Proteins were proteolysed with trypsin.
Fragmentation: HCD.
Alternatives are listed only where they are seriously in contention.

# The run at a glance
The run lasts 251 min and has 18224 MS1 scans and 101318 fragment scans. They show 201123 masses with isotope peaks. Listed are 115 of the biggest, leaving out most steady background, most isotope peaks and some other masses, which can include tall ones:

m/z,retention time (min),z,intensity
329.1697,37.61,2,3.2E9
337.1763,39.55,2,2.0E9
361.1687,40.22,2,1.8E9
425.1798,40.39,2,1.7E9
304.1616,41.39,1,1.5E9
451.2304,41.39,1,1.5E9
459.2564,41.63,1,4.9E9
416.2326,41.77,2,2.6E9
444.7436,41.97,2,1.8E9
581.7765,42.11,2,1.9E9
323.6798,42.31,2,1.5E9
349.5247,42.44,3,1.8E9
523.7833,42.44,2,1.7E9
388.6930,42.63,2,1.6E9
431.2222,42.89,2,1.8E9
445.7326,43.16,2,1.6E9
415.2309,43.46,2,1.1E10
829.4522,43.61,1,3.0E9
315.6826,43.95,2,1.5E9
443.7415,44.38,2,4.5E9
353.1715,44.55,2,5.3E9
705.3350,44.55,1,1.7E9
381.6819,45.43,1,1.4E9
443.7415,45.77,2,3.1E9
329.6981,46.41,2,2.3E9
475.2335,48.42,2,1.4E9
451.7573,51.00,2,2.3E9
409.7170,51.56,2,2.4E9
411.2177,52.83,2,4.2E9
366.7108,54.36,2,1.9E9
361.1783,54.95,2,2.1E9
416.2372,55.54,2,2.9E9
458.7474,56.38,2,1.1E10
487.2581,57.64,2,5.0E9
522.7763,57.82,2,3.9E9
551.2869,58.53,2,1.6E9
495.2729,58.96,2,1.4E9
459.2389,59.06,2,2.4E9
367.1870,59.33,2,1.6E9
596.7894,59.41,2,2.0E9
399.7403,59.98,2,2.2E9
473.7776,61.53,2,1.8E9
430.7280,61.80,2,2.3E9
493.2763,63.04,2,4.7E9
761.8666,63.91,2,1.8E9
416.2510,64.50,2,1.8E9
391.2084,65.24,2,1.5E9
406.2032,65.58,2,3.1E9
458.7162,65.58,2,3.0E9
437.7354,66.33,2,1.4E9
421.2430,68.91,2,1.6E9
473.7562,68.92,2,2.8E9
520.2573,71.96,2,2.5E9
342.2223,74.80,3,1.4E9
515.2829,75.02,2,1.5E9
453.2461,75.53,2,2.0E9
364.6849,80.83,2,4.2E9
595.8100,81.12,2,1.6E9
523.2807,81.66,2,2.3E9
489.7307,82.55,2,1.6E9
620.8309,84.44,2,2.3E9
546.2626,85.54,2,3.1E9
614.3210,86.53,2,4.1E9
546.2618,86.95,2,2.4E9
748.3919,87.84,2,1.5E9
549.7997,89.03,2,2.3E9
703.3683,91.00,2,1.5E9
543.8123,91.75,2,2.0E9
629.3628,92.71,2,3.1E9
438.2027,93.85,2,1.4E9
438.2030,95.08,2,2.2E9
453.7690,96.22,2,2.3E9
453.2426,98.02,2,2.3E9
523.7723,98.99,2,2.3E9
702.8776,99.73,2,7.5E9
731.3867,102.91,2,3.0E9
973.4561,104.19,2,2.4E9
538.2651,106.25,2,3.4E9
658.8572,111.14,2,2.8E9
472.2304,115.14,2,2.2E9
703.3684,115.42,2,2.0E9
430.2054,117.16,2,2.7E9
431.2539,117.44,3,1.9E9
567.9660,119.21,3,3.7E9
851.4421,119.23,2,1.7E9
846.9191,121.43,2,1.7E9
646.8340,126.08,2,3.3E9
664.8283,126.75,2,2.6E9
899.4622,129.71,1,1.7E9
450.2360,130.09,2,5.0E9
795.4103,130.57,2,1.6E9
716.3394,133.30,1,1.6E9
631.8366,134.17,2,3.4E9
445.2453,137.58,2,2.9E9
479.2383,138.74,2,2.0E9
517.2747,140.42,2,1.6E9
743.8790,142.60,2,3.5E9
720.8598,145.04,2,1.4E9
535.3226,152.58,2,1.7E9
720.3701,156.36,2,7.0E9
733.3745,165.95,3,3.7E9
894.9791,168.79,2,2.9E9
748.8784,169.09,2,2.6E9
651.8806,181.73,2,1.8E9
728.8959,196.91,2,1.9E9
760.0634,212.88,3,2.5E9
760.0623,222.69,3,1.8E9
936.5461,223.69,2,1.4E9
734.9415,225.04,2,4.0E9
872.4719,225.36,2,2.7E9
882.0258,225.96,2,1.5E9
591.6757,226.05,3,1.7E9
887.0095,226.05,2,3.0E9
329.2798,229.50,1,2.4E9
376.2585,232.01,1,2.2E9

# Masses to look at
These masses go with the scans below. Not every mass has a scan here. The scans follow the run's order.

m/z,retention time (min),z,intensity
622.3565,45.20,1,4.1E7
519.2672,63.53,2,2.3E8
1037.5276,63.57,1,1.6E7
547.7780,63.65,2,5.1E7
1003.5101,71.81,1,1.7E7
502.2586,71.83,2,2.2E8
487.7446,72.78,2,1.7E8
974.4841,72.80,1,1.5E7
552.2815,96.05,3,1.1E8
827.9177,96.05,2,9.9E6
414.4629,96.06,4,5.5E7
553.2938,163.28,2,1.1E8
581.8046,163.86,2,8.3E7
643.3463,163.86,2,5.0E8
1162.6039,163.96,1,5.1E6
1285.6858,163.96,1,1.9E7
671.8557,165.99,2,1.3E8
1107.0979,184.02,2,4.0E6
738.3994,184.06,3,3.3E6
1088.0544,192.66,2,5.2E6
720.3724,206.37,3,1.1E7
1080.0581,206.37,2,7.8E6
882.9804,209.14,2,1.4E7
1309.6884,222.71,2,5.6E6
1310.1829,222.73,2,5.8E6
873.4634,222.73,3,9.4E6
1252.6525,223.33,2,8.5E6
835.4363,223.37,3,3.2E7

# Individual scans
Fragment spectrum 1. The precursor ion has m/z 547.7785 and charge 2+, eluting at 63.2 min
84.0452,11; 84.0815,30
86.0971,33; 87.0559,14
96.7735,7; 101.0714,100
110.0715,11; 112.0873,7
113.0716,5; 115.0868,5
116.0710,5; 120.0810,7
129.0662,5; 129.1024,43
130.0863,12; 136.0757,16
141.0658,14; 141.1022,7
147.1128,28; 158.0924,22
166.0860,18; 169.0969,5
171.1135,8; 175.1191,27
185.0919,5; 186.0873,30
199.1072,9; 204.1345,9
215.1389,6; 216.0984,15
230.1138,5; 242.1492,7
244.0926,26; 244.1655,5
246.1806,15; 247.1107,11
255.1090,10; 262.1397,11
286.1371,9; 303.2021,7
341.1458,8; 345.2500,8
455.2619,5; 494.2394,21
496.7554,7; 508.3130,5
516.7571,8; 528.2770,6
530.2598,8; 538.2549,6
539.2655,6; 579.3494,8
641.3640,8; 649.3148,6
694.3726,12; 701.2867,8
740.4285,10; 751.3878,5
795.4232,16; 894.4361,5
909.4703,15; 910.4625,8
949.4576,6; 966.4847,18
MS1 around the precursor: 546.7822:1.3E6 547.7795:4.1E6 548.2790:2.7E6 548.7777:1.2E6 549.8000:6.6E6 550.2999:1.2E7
Top hit: (+57.02)-AGNTDAYVVK
How sure: 85%
What each peak is:
ion	m/z
imm(K-NH3)	84.0815
imm(N)	87.0559
a1+	101.0714
b1+	129.0662
y1-H2O+	129.1024
y1-NH3+	130.0863
imm(Y)	136.0757
y1+	147.1128
a2+	158.0924
b2+	186.0873
y2+	246.1806
y3+	345.2500
y4+	508.3130
p-NH3++	539.2655
y5+	579.3494
y6+	694.3726
y7+	795.4232
y8+	909.4703
y9-NH3+	949.4576
y9+	966.4847

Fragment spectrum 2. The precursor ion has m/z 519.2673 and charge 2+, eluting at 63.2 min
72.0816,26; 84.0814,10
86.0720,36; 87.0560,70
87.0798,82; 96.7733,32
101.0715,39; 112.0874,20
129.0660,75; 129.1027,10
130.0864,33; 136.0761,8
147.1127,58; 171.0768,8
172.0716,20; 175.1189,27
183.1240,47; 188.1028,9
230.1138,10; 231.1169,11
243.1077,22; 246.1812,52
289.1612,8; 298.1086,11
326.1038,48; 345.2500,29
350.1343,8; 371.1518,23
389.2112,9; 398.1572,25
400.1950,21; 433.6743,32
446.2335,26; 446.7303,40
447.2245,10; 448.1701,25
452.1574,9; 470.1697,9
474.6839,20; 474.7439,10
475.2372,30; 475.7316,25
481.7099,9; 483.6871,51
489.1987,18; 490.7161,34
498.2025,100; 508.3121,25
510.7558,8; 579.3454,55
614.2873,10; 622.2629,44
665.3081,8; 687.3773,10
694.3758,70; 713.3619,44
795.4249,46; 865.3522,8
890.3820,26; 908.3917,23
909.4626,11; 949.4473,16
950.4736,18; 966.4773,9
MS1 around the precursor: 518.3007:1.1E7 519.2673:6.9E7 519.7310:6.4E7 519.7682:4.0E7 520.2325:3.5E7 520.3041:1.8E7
Relative to scan 1, this peptide measures about 57.02 Da lighter. Recurring here: that scan's y2+, y3+, y4+, y5+, y6+, y7+, y8+ and y9+. Moved by the same mass: scan 1's b2+ to 129.0660.
Top hit: AGNTDAYVVK
How sure: 99%
What each peak is:
ion	m/z
imm(V)	72.0816
imm(K-NH3)	84.0814
imm(N)	87.0560
a2+	101.0715
b2+	129.0660
y1-H2O+	129.1027
y1-NH3+	130.0864
imm(Y)	136.0761
y1+	147.1127
b3+	243.1077
y2+	246.1812
y3+	345.2500
int(DAY)	350.1343
y7-H2O++	389.2112
y8-H2O++	446.2335
y8-NH3++	446.7303
y9-H2O++	474.7439
y9-NH3++	475.2372
y4+	508.3121
p-NH3++	510.7558
y5+	579.3454
y6+	694.3758
y7+	795.4249
y8+	909.4626
y9-NH3+	949.4473
y9+	966.4773

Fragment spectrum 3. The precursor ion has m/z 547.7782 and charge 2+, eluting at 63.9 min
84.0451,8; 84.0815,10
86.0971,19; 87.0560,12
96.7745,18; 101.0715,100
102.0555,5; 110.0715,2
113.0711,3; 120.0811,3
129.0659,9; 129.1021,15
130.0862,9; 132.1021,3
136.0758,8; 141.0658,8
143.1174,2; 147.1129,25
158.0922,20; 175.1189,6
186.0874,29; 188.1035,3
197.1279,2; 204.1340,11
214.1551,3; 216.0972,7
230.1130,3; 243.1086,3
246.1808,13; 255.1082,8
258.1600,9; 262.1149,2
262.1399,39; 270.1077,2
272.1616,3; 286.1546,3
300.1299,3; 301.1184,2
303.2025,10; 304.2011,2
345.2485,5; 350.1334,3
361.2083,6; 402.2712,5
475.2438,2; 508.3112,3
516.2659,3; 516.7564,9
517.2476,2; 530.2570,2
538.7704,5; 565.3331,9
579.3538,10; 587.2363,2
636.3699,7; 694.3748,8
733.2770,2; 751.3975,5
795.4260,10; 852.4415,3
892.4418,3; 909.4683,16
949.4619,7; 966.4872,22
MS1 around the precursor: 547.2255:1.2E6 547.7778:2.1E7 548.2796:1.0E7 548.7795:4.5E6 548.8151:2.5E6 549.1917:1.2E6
Same precursor as scan 1. Shared peaks include that scan's y2+, y3+, y4+, y5+, y6+, y7+, y8+ and y9+.
Top hit: (+57.02)-AGNTDAYVVK
How sure: 80%
What each peak is:
ion	m/z
imm(K-NH3)	84.0815
imm(N)	87.0560
a1+	101.0715
b1+	129.0659
y1-H2O+	129.1021
y1-NH3+	130.0862
imm(Y)	136.0758
y1+	147.1129
a2+	158.0922
b2+	186.0874
int(NT-CO)	188.1035
int(NT)	216.0972
y2+	246.1808
b3+	300.1299
y3+	345.2485
int(DAY)	350.1334
y4+	508.3112
p-H2O++	538.7704
y5+	579.3538
b6+	587.2363
y6+	694.3748
b7-NH3+	733.2770
y7+	795.4260
y8-NH3+	892.4418
y8+	909.4683
y9-NH3+	949.4619
y9+	966.4872

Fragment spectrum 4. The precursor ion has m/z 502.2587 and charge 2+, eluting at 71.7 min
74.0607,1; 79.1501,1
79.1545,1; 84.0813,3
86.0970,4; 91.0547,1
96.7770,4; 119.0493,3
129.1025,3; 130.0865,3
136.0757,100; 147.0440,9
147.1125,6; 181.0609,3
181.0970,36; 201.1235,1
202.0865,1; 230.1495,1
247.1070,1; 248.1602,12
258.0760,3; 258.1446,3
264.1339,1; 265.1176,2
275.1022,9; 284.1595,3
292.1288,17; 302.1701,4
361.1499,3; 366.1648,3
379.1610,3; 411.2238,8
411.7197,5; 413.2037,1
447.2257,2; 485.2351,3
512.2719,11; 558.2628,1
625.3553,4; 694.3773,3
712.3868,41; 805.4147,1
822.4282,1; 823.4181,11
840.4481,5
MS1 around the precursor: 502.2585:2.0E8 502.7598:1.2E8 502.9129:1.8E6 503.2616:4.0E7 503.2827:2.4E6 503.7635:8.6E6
Top hit: YQSITYTK
How sure: 99%
What each peak is:
ion	m/z
imm(T)	74.0607
imm(K-NH3)	84.0813
imm(L/I)	86.0970
y1-H2O+	129.1025
y1-NH3+	130.0865
imm(Y)	136.0757
y1+	147.1125
int(SI)	201.1235
y2-H2O+	230.1495
int(TY-H2O)	247.1070
y2+	248.1602
a2+	264.1339
int(TY)	265.1176
b2-NH3+	275.1022
int(SIT-H2O)	284.1595
b2+	292.1288
int(SIT)	302.1701
b3-H2O+	361.1499
int(TYT)	366.1648
b3+	379.1610
y3+	411.2238
y7-H2O++	411.7197
y4+	512.2719
y5+	625.3553
y6-H2O+	694.3773
y6+	712.3868
y7-H2O+	822.4282
y7-NH3+	823.4181
y7+	840.4481

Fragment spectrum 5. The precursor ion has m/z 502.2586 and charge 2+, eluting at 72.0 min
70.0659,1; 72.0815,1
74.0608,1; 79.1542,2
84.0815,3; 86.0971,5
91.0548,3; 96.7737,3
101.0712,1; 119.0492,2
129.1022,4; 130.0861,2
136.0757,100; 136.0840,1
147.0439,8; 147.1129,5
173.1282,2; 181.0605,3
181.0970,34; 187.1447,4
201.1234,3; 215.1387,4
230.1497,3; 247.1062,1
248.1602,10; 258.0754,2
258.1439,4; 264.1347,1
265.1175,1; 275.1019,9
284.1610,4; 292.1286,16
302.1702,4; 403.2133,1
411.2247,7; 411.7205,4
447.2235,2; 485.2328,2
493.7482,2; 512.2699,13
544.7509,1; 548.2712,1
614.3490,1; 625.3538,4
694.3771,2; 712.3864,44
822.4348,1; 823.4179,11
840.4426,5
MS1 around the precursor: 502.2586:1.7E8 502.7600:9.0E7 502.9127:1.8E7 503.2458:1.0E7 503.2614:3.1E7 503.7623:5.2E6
Same precursor as scan 4 and at about the same time. Recurring here: scan 4's b2+, y1+, y2+, y3+, y4+, y5+, y6+ and y7+.
Top hit: YQSITYTK
How sure: 99%
What each peak is:
ion	m/z
imm(T)	74.0608
imm(K-NH3)	84.0815
imm(L/I)	86.0971
imm(Q)	101.0712
y1-H2O+	129.1022
y1-NH3+	130.0861
imm(Y)	136.0757
y1+	147.1129
int(SI-CO)	173.1282
int(IT-CO)	187.1447
int(SI)	201.1234
int(IT)	215.1387
y2-H2O+	230.1497
int(TY-H2O)	247.1062
y2+	248.1602
a2+	264.1347
int(TY)	265.1175
b2-NH3+	275.1019
int(SIT-H2O)	284.1610
b2+	292.1286
int(SIT)	302.1702
y3+	411.2247
y7-H2O++	411.7205
p-NH3++	493.7482
y4+	512.2699
y5+	625.3538
y6-H2O+	694.3771
y6+	712.3864
y7-H2O+	822.4348
y7-NH3+	823.4179
y7+	840.4426

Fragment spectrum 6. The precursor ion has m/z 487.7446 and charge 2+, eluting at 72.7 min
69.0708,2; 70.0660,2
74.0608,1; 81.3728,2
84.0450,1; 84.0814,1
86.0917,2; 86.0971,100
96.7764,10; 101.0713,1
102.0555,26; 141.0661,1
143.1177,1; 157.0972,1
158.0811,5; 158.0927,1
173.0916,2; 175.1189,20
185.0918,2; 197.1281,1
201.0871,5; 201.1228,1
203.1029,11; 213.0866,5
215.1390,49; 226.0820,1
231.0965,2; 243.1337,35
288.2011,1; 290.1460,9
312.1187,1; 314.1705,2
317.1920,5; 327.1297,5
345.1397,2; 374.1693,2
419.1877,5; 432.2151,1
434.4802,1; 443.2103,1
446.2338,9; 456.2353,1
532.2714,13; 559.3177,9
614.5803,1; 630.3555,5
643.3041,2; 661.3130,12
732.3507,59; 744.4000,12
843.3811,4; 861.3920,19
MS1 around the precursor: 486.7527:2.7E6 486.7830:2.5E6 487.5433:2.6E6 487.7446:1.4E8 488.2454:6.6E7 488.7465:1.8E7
Top hit: IEAELDER
How sure: 98%
What each peak is:
ion	m/z
imm(E-H2O)	84.0450
imm(L/I)	86.0971
imm(E)	102.0555
y1-NH3+	158.0927
int(EA-CO)	173.0916
y1+	175.1189
int(EA)	201.0871
a2+	215.1390
b2+	243.1337
b3+	314.1705
y3+	419.1877
b4+	443.2103
y4+	532.2714
y5-H2O+	643.3041
y5+	661.3130
y6+	732.3507
y7-H2O+	843.3811
y7+	861.3920

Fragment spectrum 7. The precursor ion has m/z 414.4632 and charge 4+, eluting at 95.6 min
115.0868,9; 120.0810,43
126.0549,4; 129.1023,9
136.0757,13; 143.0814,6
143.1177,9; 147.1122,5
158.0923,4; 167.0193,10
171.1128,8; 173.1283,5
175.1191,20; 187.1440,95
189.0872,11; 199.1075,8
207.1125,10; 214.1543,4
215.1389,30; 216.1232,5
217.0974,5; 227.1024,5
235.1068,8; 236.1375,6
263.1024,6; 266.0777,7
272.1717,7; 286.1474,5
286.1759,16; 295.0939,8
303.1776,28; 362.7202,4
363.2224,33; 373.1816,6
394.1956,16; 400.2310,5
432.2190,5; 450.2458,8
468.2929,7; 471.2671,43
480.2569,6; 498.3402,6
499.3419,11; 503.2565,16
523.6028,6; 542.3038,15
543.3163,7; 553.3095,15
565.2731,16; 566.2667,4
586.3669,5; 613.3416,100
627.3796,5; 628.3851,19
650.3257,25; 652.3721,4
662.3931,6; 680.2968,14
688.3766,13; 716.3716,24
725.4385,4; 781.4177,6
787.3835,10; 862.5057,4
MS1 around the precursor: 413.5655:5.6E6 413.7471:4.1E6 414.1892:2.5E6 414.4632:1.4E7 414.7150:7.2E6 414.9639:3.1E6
Top hit: SERPS(+27.99)AIVHFAEQR
How sure: 75%
Could also be: S(+27.99)ERPSAIVHFAEQR [5%]
Positional isomers that this scan does not fully resolve.
What each peak is under the best match:
ion	m/z
imm(F)	120.0810
y1-NH3+	158.0923
y1+	175.1191
a2+	189.0872
y2-NH3+	286.1474
y2+	303.1776
b3+	373.1816
y6++	394.1956
y3+	432.2190
y12+++	480.2569
y4+	503.2565
y5+	650.3257
y6+	787.3835

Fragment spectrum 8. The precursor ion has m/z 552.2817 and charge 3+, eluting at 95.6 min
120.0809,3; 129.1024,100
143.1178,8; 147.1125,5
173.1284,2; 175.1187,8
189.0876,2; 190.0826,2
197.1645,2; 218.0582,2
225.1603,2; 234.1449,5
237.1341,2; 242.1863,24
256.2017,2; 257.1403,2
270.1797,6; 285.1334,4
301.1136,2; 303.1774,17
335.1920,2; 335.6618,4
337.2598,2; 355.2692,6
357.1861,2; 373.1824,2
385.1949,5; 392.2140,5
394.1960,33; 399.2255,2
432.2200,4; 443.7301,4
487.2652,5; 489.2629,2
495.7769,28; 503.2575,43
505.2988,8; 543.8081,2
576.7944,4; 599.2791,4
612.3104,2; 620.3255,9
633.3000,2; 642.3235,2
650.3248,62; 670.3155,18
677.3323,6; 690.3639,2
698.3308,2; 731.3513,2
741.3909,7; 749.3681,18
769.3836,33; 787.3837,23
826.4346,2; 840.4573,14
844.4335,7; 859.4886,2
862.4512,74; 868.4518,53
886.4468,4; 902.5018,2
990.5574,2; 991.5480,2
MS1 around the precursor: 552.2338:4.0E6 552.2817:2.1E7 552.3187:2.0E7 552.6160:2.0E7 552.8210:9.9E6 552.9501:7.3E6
Top hit: SERPS(+27.99)AIVHFAEQR
How sure: 80%
What each peak is:
ion	m/z
imm(F)	120.0809
y1+	175.1187
a2+	189.0876
int(VH)	237.1341
int(HF-CO)	257.1403
int(HF)	285.1334
y2+	303.1774
b3+	373.1824
b7++	385.1949
y6++	394.1960
int(S(+27.99)AIV)	399.2255
y3+	432.2200
y7++	443.7301
y4+	503.2575
b10++	576.7944
b11++	612.3104
y5-NH3+	633.3000
y5+	650.3248
a7+	741.3909
b7+	769.3836
y6+	787.3837
a8+	840.4573
b8+	868.4518
y7+	886.4468

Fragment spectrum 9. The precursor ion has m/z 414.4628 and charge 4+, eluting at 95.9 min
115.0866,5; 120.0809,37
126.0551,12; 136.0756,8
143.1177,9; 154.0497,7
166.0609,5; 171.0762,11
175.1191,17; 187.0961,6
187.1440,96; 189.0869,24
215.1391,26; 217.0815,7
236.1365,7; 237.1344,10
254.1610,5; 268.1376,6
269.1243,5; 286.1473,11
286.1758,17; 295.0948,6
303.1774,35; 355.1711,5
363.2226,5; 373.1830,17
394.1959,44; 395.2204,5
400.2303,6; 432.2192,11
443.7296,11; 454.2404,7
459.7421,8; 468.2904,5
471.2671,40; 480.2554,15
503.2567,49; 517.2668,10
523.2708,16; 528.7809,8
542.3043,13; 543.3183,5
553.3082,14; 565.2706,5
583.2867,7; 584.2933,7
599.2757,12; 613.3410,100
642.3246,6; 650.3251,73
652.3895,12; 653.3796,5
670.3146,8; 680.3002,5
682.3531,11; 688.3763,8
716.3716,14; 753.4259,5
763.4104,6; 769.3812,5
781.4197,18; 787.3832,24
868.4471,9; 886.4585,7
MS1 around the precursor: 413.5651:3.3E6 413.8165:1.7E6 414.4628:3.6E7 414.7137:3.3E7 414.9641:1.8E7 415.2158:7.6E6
Top hit: SERPS(+27.99)AIVHFAEQR
How sure: 85%
What each peak is:
ion	m/z
imm(F)	120.0809
y1+	175.1191
b3++	187.0961
a2+	189.0869
b2+	217.0815
int(VH)	237.1344
int(RP)	254.1610
y2-NH3+	286.1473
y2+	303.1774
b3-H2O+	355.1711
b3+	373.1830
y6++	394.1959
y3+	432.2192
y7++	443.7296
y12+++	480.2554
y4+	503.2567
y13+++	523.2708
y10-H2O++	584.2933
y5+	650.3251
b7+	769.3812
y6+	787.3832
b8+	868.4471
y7+	886.4585

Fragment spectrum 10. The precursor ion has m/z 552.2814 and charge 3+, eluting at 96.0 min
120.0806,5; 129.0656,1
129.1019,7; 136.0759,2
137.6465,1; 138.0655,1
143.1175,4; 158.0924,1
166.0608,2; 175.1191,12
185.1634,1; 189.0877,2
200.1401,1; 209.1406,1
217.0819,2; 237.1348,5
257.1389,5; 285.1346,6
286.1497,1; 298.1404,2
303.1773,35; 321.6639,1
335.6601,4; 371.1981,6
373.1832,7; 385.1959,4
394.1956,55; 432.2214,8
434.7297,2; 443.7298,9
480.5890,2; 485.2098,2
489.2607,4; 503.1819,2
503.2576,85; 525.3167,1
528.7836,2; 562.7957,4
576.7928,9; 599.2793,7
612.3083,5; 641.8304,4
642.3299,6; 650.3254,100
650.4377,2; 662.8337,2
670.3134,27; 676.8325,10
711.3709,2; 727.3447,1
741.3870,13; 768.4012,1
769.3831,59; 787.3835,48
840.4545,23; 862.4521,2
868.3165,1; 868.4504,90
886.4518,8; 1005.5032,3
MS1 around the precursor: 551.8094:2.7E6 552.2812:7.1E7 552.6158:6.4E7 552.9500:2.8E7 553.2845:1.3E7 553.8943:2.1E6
Same neutral mass as scan 9, at another charge and at about the same time. Shared peaks include that scan's y2+, y3+, y4+, y5+, y6+, y6++, y7+ and y7++.
Top hit: SERPS(+27.99)AIVHFAEQR
How sure: 85%
What each peak is:
ion	m/z
imm(F)	120.0806
y1-NH3+	158.0924
y1+	175.1191
a2+	189.0877
int(VH-CO)	209.1406
b2+	217.0819
int(VH)	237.1348
int(HF-CO)	257.1389
int(HF)	285.1346
y2-NH3+	286.1497
y2+	303.1773
b3+	373.1832
b7++	385.1959
y6++	394.1956
y3+	432.2214
b8++	434.7297
y7++	443.7298
y4+	503.2576
b10++	576.7928
b11++	612.3083
y11++	641.8304
y5+	650.3254
b12++	676.8325
y12-NH3++	711.3709
a7+	741.3870
b7+	769.3831
y6+	787.3835
a8+	840.4545
b8+	868.4504
y7+	886.4518
b9+	1005.5032

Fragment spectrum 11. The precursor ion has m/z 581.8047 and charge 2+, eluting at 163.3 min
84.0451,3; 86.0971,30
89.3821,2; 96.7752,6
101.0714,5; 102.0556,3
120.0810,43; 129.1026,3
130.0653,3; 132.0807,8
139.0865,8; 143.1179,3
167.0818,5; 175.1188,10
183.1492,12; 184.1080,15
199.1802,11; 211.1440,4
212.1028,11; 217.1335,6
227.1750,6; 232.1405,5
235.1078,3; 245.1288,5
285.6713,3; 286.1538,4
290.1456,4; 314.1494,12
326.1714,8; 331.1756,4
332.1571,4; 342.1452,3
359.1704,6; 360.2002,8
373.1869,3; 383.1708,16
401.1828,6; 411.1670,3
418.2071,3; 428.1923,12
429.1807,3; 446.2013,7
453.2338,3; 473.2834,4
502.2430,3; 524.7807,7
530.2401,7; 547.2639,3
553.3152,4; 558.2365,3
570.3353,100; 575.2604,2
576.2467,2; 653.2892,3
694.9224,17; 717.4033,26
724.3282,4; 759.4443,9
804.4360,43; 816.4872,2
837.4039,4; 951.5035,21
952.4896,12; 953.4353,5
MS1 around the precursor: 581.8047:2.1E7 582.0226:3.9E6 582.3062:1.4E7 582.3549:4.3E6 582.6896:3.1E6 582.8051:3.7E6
Top hit: (+57.02)-GPFSFPLGAGR
How sure: 85%
What each peak is:
ion	m/z
imm(L/I)	86.0971
imm(F)	120.0810
y1+	175.1188
int(PL-CO)	183.1492
a2+	184.1080
int(PL)	211.1440
b2+	212.1028
int(PF-CO)	217.1335
y2+	232.1405
int(FS)	235.1078
int(PF)	245.1288
y6++	285.6713
y3-NH3+	286.1538
a3+	331.1756
b3+	359.1704
y4+	360.2002
a4+	418.2071
b4-H2O+	428.1923
b4+	446.2013
y5+	473.2834
y10++	524.7807
y6+	570.3353
b5-H2O+	575.2604
y7+	717.4033
y8+	804.4360
y9+	951.5035

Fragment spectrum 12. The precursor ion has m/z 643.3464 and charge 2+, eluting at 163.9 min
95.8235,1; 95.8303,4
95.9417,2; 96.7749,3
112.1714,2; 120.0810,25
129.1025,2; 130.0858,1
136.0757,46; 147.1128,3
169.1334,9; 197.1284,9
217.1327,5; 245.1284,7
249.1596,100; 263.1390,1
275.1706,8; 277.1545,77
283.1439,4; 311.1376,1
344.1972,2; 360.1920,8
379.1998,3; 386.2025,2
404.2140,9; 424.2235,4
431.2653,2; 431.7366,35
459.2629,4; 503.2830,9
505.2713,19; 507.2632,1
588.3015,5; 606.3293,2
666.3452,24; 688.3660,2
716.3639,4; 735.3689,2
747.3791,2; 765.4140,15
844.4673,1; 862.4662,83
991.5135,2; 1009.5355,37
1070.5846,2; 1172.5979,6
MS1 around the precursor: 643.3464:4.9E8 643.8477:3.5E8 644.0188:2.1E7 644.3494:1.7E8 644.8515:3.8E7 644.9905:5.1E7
Top hit: IYFPVYVEGAK
How sure: 99%
What each peak is:
ion	m/z
imm(F)	120.0810
y1-H2O+	129.1025
y1-NH3+	130.0858
imm(Y)	136.0757
y1+	147.1128
int(PV-CO)	169.1334
int(PV)	197.1284
int(FP-CO)	217.1327
int(FP)	245.1284
a2+	249.1596
int(VY)	263.1390
y3+	275.1706
b2+	277.1545
int(YF-CO)	283.1439
int(YF)	311.1376
int(FPV)	344.1972
int(PVY)	360.1920
y4-H2O+	386.2025
y4+	404.2140
b3+	424.2235
y8++	431.7366
int(PVYV)	459.2629
y5+	503.2830
y9++	505.2713
int(YFPV)	507.2632
int(PVYVE)	588.3015
y6+	666.3452
y7+	765.4140
y8+	862.4662
y9+	1009.5355
y10+	1172.5979

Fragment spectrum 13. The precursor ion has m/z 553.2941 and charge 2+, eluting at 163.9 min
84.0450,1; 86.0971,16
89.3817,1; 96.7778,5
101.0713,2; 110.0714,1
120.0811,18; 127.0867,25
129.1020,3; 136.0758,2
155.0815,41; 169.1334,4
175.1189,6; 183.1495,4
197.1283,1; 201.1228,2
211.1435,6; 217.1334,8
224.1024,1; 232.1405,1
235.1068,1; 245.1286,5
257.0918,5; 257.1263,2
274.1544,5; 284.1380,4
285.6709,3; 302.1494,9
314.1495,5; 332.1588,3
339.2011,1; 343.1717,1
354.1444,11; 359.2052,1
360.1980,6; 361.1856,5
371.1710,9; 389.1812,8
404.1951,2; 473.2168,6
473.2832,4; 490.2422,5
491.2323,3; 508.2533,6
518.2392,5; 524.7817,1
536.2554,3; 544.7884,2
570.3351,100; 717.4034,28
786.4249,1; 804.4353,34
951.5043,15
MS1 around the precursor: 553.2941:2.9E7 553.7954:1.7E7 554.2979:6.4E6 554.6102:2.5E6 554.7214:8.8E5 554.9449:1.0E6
Relative to scan 11, the neutral mass is about 57.02 Da lighter. The peaks in common include scan 11's y4+, y5+, y6+, y6++, y7+, y8+, y9+ and y10++. Moved by the same mass: scan 11's b2+ to 155.0815, b3+ to 302.1494, b4+ to 389.1812.
Top hit: GPFSFPLGAGR
How sure: 99%
What each peak is:
ion	m/z
imm(L/I)	86.0971
imm(F)	120.0811
a2+	127.0867
b2+	155.0815
y1+	175.1189
int(PL-CO)	183.1495
int(PL)	211.1435
int(PF-CO)	217.1334
y2+	232.1405
int(FS)	235.1068
int(PF)	245.1286
a3+	274.1544
b3-H2O+	284.1380
y6++	285.6709
b3+	302.1494
int(PFS-H2O)	314.1495
int(PFS)	332.1588
int(PLGA)	339.2011
y4-NH3+	343.1717
y7++	359.2052
y4+	360.1980
a4+	361.1856
b4-H2O+	371.1710
b4+	389.1812
y5+	473.2832
a5+	508.2533
b5-H2O+	518.2392
y10++	524.7817
b5+	536.2554
y6+	570.3351
y7+	717.4034
y8-H2O+	786.4249
y8+	804.4353
y9+	951.5043

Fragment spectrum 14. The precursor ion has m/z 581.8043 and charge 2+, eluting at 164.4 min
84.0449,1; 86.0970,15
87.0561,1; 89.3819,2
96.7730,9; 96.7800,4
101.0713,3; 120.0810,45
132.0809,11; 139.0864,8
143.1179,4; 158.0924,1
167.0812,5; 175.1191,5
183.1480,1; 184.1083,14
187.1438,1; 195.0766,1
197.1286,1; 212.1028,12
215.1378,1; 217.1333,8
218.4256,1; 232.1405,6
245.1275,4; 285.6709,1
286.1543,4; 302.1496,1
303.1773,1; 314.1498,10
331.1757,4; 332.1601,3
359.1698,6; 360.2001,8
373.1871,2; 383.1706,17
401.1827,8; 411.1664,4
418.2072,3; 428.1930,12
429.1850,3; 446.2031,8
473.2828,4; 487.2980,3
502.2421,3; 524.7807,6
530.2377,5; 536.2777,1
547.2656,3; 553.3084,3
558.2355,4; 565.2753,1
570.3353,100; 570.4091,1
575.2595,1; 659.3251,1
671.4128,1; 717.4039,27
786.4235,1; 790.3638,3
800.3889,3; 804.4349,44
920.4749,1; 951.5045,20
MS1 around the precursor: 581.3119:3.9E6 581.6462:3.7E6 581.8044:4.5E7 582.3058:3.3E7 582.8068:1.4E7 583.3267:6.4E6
Same precursor as scan 11. Recurring here: scan 11's y4+, y5+, y6+, y6++, y7+, y8+, y9+ and y10++.
Top hit: (+57.02)-GPFSFPLGAGR
How sure: 90%
What each peak is:
ion	m/z
imm(L/I)	86.0970
a1+	87.0561
imm(F)	120.0810
y1-NH3+	158.0924
y1+	175.1191
a2+	184.1083
b2+	212.1028
int(PF-CO)	217.1333
y2+	232.1405
int(PF)	245.1275
y6++	285.6709
y3-NH3+	286.1543
y3+	303.1773
int(PFS-H2O)	314.1498
a3+	331.1757
int(PFS)	332.1601
b3+	359.1698
y4+	360.2001
a4+	418.2072
b4-H2O+	428.1930
b4+	446.2031
y5+	473.2828
y10++	524.7807
y6-NH3+	553.3084
y6+	570.3353
b5-H2O+	575.2595
y7+	717.4039
y8-H2O+	786.4235
y8+	804.4349
y9+	951.5045

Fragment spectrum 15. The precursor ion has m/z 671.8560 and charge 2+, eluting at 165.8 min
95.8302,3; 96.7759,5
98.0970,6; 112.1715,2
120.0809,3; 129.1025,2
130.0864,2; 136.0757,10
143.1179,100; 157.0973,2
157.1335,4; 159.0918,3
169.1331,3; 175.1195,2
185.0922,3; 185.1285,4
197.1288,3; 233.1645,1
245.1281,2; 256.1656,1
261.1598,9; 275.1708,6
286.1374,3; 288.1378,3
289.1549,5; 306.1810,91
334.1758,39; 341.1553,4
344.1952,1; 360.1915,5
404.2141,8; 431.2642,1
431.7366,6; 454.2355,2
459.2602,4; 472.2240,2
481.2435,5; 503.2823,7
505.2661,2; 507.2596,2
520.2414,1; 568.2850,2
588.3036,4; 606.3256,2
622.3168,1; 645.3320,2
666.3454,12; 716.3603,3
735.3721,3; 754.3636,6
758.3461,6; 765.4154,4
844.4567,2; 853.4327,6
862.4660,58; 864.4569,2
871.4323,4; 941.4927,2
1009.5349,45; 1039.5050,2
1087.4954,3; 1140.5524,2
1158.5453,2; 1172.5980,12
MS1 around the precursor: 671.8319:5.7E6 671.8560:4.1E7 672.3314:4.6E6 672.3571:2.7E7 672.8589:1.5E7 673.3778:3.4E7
Compared with scan 12, this peptide measures about 57.02 Da heavier. Shared peaks include scan 12's y5+, y6+, y7+, y8+, y8++, y9+, y9++ and y10+. Moved by the same mass: scan 12's b2+ to 334.1758, b3+ to 481.2435.
Top hit: (+57.02)-IYFPVYVEGAK
How sure: 80%
What each peak is:
ion	m/z
imm(F)	120.0809
y1-H2O+	129.1025
y1-NH3+	130.0864
imm(Y)	136.0757
a1+	143.1179
int(PV-CO)	169.1331
int(PV)	197.1288
int(FP)	245.1281
y3+	275.1708
int(VEG)	286.1374
a2+	306.1810
b2+	334.1758
int(FPV)	344.1952
int(PVY)	360.1915
y4+	404.2141
y8++	431.7366
int(PVYV)	459.2602
b3+	481.2435
y5+	503.2823
y9++	505.2661
int(YFPV)	507.2596
int(PVYVE)	588.3036
y6+	666.3454
y7+	765.4154
y8-H2O+	844.4567
y8+	862.4660
y9+	1009.5349
y10+	1172.5980

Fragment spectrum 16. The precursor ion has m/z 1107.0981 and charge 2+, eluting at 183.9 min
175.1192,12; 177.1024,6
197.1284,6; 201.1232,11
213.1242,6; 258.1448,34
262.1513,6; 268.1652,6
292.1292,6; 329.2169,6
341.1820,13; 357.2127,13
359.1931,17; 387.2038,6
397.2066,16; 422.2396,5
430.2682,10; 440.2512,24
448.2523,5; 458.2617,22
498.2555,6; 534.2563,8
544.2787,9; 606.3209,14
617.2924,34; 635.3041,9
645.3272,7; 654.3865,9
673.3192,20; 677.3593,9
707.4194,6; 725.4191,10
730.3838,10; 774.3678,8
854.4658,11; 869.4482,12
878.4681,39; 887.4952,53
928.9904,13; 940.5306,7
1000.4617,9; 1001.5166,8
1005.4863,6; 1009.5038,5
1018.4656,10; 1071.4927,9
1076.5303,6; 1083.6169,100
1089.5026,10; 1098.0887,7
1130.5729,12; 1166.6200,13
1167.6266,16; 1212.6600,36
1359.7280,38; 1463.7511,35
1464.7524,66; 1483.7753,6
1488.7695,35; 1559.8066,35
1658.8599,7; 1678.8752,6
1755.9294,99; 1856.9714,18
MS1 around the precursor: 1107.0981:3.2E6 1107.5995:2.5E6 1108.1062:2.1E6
Top hit: TGVVTPVAEFEPVPLAGTSVSR
How sure: 99%
What each peak is:
ion	m/z
y1+	175.1192
int(PV)	197.1284
int(VT)	201.1232
b3+	258.1448
y2+	262.1513
int(PVA)	268.1652
a4+	329.2169
b4+	357.2127
int(PVAE)	397.2066
a5+	430.2682
b5-H2O+	440.2512
y4+	448.2523
b5+	458.2617
int(PVAEF)	544.2787
y6+	606.3209
b7+	654.3865
int(PVAEFE)	673.3192
y7+	677.3593
b8+	725.4191
b9+	854.4658
y17++	878.4681
y9+	887.4952
y18++	928.9904
y11+	1083.6169
p-H2O++	1098.0887
b11+	1130.5729
y12+	1212.6600
y13+	1359.7280
y14+	1488.7695
y15+	1559.8066
y17+	1755.9294
y18+	1856.9714

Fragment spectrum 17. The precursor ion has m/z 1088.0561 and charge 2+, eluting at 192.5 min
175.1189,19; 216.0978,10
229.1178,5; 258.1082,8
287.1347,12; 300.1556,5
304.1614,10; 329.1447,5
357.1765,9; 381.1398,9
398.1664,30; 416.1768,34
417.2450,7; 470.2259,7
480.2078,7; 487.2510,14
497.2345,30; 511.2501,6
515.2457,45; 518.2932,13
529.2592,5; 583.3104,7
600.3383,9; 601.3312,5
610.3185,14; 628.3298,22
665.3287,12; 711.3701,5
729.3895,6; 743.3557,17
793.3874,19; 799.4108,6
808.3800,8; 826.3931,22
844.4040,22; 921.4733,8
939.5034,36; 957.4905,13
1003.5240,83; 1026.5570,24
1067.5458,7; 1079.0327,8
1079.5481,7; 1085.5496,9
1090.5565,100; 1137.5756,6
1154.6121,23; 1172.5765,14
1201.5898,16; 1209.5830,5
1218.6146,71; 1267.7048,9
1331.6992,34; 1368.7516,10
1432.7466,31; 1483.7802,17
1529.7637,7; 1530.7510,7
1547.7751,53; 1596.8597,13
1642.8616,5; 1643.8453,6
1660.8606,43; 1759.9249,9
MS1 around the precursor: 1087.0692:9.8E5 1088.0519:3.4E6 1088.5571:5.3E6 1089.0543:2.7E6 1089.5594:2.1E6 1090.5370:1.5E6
Top hit: SAGAEVLDTLQSPIQM(+15.99)TLER
How sure: 99%
What each peak is:
ion	m/z
y1+	175.1189
b3+	216.0978
int(EV)	229.1178
int(GAE)	258.1082
b4+	287.1347
int(AEV)	300.1556
y2+	304.1614
int(AGAE)	329.1447
int(GAEV)	357.1765
b5-H2O+	398.1664
b5+	416.1768
y3+	417.2450
a6+	487.2510
b6-H2O+	497.2345
b6+	515.2457
y4+	518.2932
a7+	600.3383
y5-CH4SO+	601.3312
b7-H2O+	610.3185
b7+	628.3298
y5+	665.3287
y6-CH4SO+	729.3895
b8+	743.3557
y6+	793.3874
b9-H2O+	826.3931
b9+	844.4040
b10+	957.4905
y8+	1003.5240
y9-CH4SO+	1026.5570
b11-H2O+	1067.5458
p-NH3++	1079.5481
b11+	1085.5496
y9+	1090.5565
y10-CH4SO+	1154.6121
b12+	1172.5765
y10-NH3+	1201.5898
y10+	1218.6146
y11-CH4SO+	1267.7048
y11+	1331.6992
y12-CH4SO+	1368.7516
y12+	1432.7466
y13-CH4SO+	1483.7802
y13-H2O+	1529.7637
y13-NH3+	1530.7510
y13+	1547.7751
y14-CH4SO+	1596.8597
y14+	1660.8606
y15+	1759.9249

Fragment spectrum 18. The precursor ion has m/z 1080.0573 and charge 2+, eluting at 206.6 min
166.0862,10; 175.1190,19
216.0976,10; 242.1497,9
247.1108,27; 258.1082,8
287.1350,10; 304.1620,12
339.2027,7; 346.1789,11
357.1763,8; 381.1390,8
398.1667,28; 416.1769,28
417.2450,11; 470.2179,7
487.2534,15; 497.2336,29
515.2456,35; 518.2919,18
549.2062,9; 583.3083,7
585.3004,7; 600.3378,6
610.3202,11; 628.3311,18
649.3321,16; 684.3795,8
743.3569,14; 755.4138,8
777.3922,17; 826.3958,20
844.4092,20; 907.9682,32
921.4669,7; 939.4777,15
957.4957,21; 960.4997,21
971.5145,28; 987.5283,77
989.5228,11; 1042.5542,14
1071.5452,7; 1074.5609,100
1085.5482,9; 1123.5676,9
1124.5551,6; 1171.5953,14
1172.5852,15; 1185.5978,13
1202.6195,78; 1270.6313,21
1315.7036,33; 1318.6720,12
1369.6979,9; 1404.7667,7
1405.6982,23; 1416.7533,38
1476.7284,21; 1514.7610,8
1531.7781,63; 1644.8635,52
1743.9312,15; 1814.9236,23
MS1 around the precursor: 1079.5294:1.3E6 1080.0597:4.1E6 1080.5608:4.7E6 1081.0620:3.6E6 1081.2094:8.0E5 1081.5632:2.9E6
Against scan 17, the neutral mass is about 16.00 Da lighter. The peaks in common include that scan's b9+, b10+, b11+, b12+, y1+, y2+, y3+ and y4+. Moved by the same mass: scan 17's y5+ to 649.3321, y6+ to 777.3922, y8+ to 987.5283, y9+ to 1074.5609, y10+ to 1202.6195.
Top hit: SAGAEVLDTLQSPIQMTLER
How sure: 99%
What each peak is:
ion	m/z
y1+	175.1190
b3+	216.0976
int(LQ)	242.1497
int(GAE)	258.1082
b4+	287.1350
y2+	304.1620
int(PIQ)	339.2027
int(MTL)	346.1789
int(GAEV)	357.1763
b5-H2O+	398.1667
b5+	416.1769
y3+	417.2450
a6+	487.2534
b6-H2O+	497.2336
b6+	515.2456
y4+	518.2919
a7+	600.3378
b7-H2O+	610.3202
b7+	628.3311
y5+	649.3321
int(PIQMTL)	684.3795
b8+	743.3569
y6+	777.3922
b9-H2O+	826.3958
b9+	844.4092
b10-H2O+	939.4777
b10+	957.4957
y8+	987.5283
p-NH3++	1071.5452
y9+	1074.5609
b11+	1085.5482
b12+	1172.5852
y10-NH3+	1185.5978
y10+	1202.6195
y11+	1315.7036
y12+	1416.7533
y13-NH3+	1514.7610
y13+	1531.7781
y14+	1644.8635
y15+	1743.9312

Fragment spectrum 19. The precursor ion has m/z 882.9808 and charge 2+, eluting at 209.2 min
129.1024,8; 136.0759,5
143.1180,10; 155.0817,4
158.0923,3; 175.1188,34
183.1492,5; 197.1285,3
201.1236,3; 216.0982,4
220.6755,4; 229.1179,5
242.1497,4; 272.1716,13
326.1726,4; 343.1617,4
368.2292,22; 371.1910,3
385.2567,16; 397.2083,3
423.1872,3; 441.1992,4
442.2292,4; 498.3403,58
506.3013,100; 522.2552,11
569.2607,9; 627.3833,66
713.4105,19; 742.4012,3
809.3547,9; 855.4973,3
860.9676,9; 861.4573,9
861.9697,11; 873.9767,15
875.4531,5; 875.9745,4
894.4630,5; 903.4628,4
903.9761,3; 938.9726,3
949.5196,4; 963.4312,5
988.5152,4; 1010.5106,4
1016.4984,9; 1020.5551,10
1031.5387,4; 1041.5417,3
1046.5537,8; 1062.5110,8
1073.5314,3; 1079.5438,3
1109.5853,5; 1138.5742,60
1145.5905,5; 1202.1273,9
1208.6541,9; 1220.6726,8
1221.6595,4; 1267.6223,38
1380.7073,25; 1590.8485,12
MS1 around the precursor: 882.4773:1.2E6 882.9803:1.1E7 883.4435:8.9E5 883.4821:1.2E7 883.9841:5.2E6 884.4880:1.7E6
Top hit: (-17.03)-QVETVVDRLDELPIR
How sure: 99%
What each peak is:
ion	m/z
y1-NH3+	158.0923
y1+	175.1188
int(TV)	201.1236
int(VE)	229.1179
y3-NH3+	368.2292
y3+	385.2567
b4-H2O+	423.1872
b4+	441.1992
y4+	498.3403
y8++	506.3013
b5-H2O+	522.2552
y5+	627.3833
y12++	713.4105
y6+	742.4012
y7+	855.4973
p-H2O++	873.9767
y9-NH3+	1109.5853
b10+	1138.5742
y10-NH3+	1208.6541
b11+	1267.6223
b12+	1380.7073
b14+	1590.8485

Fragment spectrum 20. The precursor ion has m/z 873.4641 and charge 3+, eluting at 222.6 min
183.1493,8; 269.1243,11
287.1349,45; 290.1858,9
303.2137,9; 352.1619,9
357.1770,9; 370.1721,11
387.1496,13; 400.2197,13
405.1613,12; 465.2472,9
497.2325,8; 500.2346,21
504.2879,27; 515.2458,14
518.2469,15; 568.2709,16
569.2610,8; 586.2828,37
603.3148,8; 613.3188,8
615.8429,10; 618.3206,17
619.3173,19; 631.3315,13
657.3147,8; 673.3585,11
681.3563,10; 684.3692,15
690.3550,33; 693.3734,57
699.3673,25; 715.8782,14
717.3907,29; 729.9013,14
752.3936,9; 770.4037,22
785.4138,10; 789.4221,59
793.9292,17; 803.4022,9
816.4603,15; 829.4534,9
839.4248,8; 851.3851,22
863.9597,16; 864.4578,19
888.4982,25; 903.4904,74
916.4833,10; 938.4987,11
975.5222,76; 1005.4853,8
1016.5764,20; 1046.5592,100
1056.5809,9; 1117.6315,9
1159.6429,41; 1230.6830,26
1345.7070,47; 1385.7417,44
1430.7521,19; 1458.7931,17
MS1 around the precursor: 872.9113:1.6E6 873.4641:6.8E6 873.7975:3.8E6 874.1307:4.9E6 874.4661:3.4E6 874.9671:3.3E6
Top hit: STDTIIFSASPIPGNTISVVNTIDR
How sure: 90%
What each peak is:
ion	m/z
int(PGN)	269.1243
int(PGNT)	370.1721
b4-H2O+	387.1496
y7-NH3++	400.2197
b4+	405.1613
b5-H2O+	500.2346
b5+	518.2469
b6-H2O+	613.3188
y5+	618.3206
b6+	631.3315
y13-H2O++	684.3692
y13++	693.3734
y6+	717.3907
y7+	816.4603
y8+	903.4904
b10-H2O+	1005.4853
y9+	1016.5764
y10+	1117.6315
y13+	1385.7417

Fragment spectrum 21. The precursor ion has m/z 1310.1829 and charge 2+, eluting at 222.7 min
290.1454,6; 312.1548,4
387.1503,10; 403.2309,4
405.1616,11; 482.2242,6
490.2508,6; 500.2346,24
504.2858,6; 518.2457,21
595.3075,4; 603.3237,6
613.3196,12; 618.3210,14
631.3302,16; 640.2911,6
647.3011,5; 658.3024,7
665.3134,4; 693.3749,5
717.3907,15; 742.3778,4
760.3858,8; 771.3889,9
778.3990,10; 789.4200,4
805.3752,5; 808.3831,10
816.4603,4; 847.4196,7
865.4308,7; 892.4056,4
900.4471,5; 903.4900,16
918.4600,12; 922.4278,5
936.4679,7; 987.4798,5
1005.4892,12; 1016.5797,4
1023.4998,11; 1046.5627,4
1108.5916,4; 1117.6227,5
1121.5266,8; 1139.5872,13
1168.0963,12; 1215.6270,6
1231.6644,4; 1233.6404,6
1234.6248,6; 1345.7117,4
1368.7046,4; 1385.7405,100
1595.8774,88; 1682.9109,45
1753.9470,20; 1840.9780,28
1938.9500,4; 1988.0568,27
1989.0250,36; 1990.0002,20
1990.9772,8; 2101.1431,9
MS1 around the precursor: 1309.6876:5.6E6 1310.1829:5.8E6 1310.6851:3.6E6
Top hit: STDTIIFSASPIPGNTISVVNTIDR as its M+1 isotope
How sure: 90%
What each peak is:
ion	m/z
y2+	290.1454
b4-H2O+	387.1503
y3+	403.2309
b4+	405.1616
a5+	490.2508
b5-H2O+	500.2346
b5+	518.2457
b6-H2O+	613.3196
y5+	618.3210
b6+	631.3302
y13++	693.3749
y6+	717.3907
b7-H2O+	760.3858
b7+	778.3990
y7+	816.4603
b8-H2O+	847.4196
b8+	865.4308
y8+	903.4900
b9-H2O+	918.4600
b9+	936.4679
b10-H2O+	1005.4892
y9+	1016.5797
b10+	1023.4998
y10+	1117.6227
y11+	1231.6644
b12+	1233.6404
y13-NH3+	1368.7046
y13+	1385.7405
y15+	1595.8774
y16+	1682.9109
y17+	1753.9470
y18+	1840.9780
y19+	1988.0568
y20+	2101.1431

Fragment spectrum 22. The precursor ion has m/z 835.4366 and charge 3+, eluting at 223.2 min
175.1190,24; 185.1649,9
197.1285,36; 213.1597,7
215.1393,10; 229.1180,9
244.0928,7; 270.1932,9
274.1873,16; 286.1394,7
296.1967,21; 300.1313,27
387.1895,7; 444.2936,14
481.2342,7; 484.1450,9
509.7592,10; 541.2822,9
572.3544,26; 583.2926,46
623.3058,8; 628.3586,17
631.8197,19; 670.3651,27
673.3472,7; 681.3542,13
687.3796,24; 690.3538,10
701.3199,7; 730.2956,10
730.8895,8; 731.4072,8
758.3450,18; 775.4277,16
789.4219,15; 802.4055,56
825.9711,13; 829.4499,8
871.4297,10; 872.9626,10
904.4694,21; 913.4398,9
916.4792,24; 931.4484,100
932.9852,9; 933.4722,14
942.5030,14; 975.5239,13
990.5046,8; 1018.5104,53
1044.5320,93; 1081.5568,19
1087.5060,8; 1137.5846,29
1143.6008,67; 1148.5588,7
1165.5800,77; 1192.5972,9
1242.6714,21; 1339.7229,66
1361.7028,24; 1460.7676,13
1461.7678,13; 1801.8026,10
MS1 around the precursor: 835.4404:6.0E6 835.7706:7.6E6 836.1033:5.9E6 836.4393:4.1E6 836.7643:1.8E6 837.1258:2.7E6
Top hit: RLPNFFENFPVVLQ(+0.98)DDQGIVR
How sure: 99%
What each peak is:
ion	m/z
y1+	175.1190
int(VL-CO)	185.1649
int(PV)	197.1285
int(VL)	213.1597
int(EN)	244.0928
b2+	270.1932
y2+	274.1873
int(PVV)	296.1967
y4+	444.2936
b8++	509.7592
y5+	572.3544
b9++	583.2926
b10-NH3++	623.3058
b5+	628.3586
b10++	631.8197
y12++	670.3651
b11++	681.3542
y6+	687.3796
b12++	730.8895
b6+	775.4277
y7+	802.4055
b7+	904.4694
y8-H2O+	913.4398
y8+	931.4484
b8+	1018.5104
y9+	1044.5320
a9+	1137.5846
y10+	1143.6008
b9-NH3+	1148.5588
b9+	1165.5800
y11+	1242.6714
y12+	1339.7229
b11+	1361.7028
b12+	1460.7676
b12+ iso1	1461.7678

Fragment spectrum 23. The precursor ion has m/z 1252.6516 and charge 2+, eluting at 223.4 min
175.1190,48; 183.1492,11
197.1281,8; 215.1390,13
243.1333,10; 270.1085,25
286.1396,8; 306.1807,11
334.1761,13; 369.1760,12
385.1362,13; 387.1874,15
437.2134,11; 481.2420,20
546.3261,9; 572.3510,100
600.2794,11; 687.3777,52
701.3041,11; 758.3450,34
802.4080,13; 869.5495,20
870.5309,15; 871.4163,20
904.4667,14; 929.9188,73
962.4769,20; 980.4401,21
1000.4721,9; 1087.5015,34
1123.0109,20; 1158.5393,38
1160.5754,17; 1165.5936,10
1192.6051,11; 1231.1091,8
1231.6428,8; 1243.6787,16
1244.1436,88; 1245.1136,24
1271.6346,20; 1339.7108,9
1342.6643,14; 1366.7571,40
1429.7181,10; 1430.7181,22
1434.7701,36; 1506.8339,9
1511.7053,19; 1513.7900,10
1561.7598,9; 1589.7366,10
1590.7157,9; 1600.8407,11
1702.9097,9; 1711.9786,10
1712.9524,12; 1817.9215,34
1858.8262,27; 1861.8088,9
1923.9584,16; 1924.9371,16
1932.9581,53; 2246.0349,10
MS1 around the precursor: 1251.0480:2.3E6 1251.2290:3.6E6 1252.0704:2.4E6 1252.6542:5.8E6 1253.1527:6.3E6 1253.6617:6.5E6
The same neutral mass as scan 22, at another charge and at about the same time. The peaks in common include that scan's b7+, b9+, y1+, y5+, y6+, y7+ and y12+.
Top hit: RLPNFFENFPVVLQ(+0.98)DDQGIVR
How sure: 85%
What each peak is:
ion	m/z
y1+	175.1190
y5+	572.3510
y6+	687.3777
y7+	802.4080
b7+	904.4667
b9+	1165.5936
p-NH3++	1244.1436
y12+	1339.7108
y14+	1600.8407
b14+	1702.9097
b15+	1817.9215
b16+	1932.9581

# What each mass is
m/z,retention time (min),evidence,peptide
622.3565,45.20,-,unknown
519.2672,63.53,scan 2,AGNTDAYVVK
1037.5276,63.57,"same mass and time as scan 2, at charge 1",AGNTDAYVVK
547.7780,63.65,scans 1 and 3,(+57.02)-AGNTDAYVVK
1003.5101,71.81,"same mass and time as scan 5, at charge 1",YQSITYTK
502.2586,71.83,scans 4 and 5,YQSITYTK
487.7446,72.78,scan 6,IEAELDER
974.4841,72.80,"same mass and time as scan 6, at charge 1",IEAELDER
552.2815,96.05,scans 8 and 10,SERPS(+27.99)AIVHFAEQR
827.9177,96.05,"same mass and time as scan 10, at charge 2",SERPS(+27.99)AIVHFAEQR
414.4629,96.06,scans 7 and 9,SERPS(+27.99)AIVHFAEQR
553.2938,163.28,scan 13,GPFSFPLGAGR
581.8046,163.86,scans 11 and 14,(+57.02)-GPFSFPLGAGR
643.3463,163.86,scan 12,IYFPVYVEGAK
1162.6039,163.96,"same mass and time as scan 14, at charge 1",(+57.02)-GPFSFPLGAGR
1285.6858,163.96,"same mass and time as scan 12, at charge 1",IYFPVYVEGAK
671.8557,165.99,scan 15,(+57.02)-IYFPVYVEGAK (uncertain)
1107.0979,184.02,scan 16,TGVVTPVAEFEPVPLAGTSVSR
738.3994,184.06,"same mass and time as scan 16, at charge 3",TGVVTPVAEFEPVPLAGTSVSR
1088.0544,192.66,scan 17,SAGAEVLDTLQSPIQM(+15.99)TLER
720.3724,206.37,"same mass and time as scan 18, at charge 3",SAGAEVLDTLQSPIQMTLER
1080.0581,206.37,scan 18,SAGAEVLDTLQSPIQMTLER
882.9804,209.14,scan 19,(-17.03)-QVETVVDRLDELPIR
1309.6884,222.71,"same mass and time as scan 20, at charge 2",STDTIIFSASPIPGNTISVVNTIDR
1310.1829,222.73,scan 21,STDTIIFSASPIPGNTISVVNTIDR as its M+1 isotope
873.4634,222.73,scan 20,STDTIIFSASPIPGNTISVVNTIDR
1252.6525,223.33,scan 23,RLPNFFENFPVVLQ(+0.98)DDQGIVR
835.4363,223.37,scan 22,RLPNFFENFPVVLQ(+0.98)DDQGIVR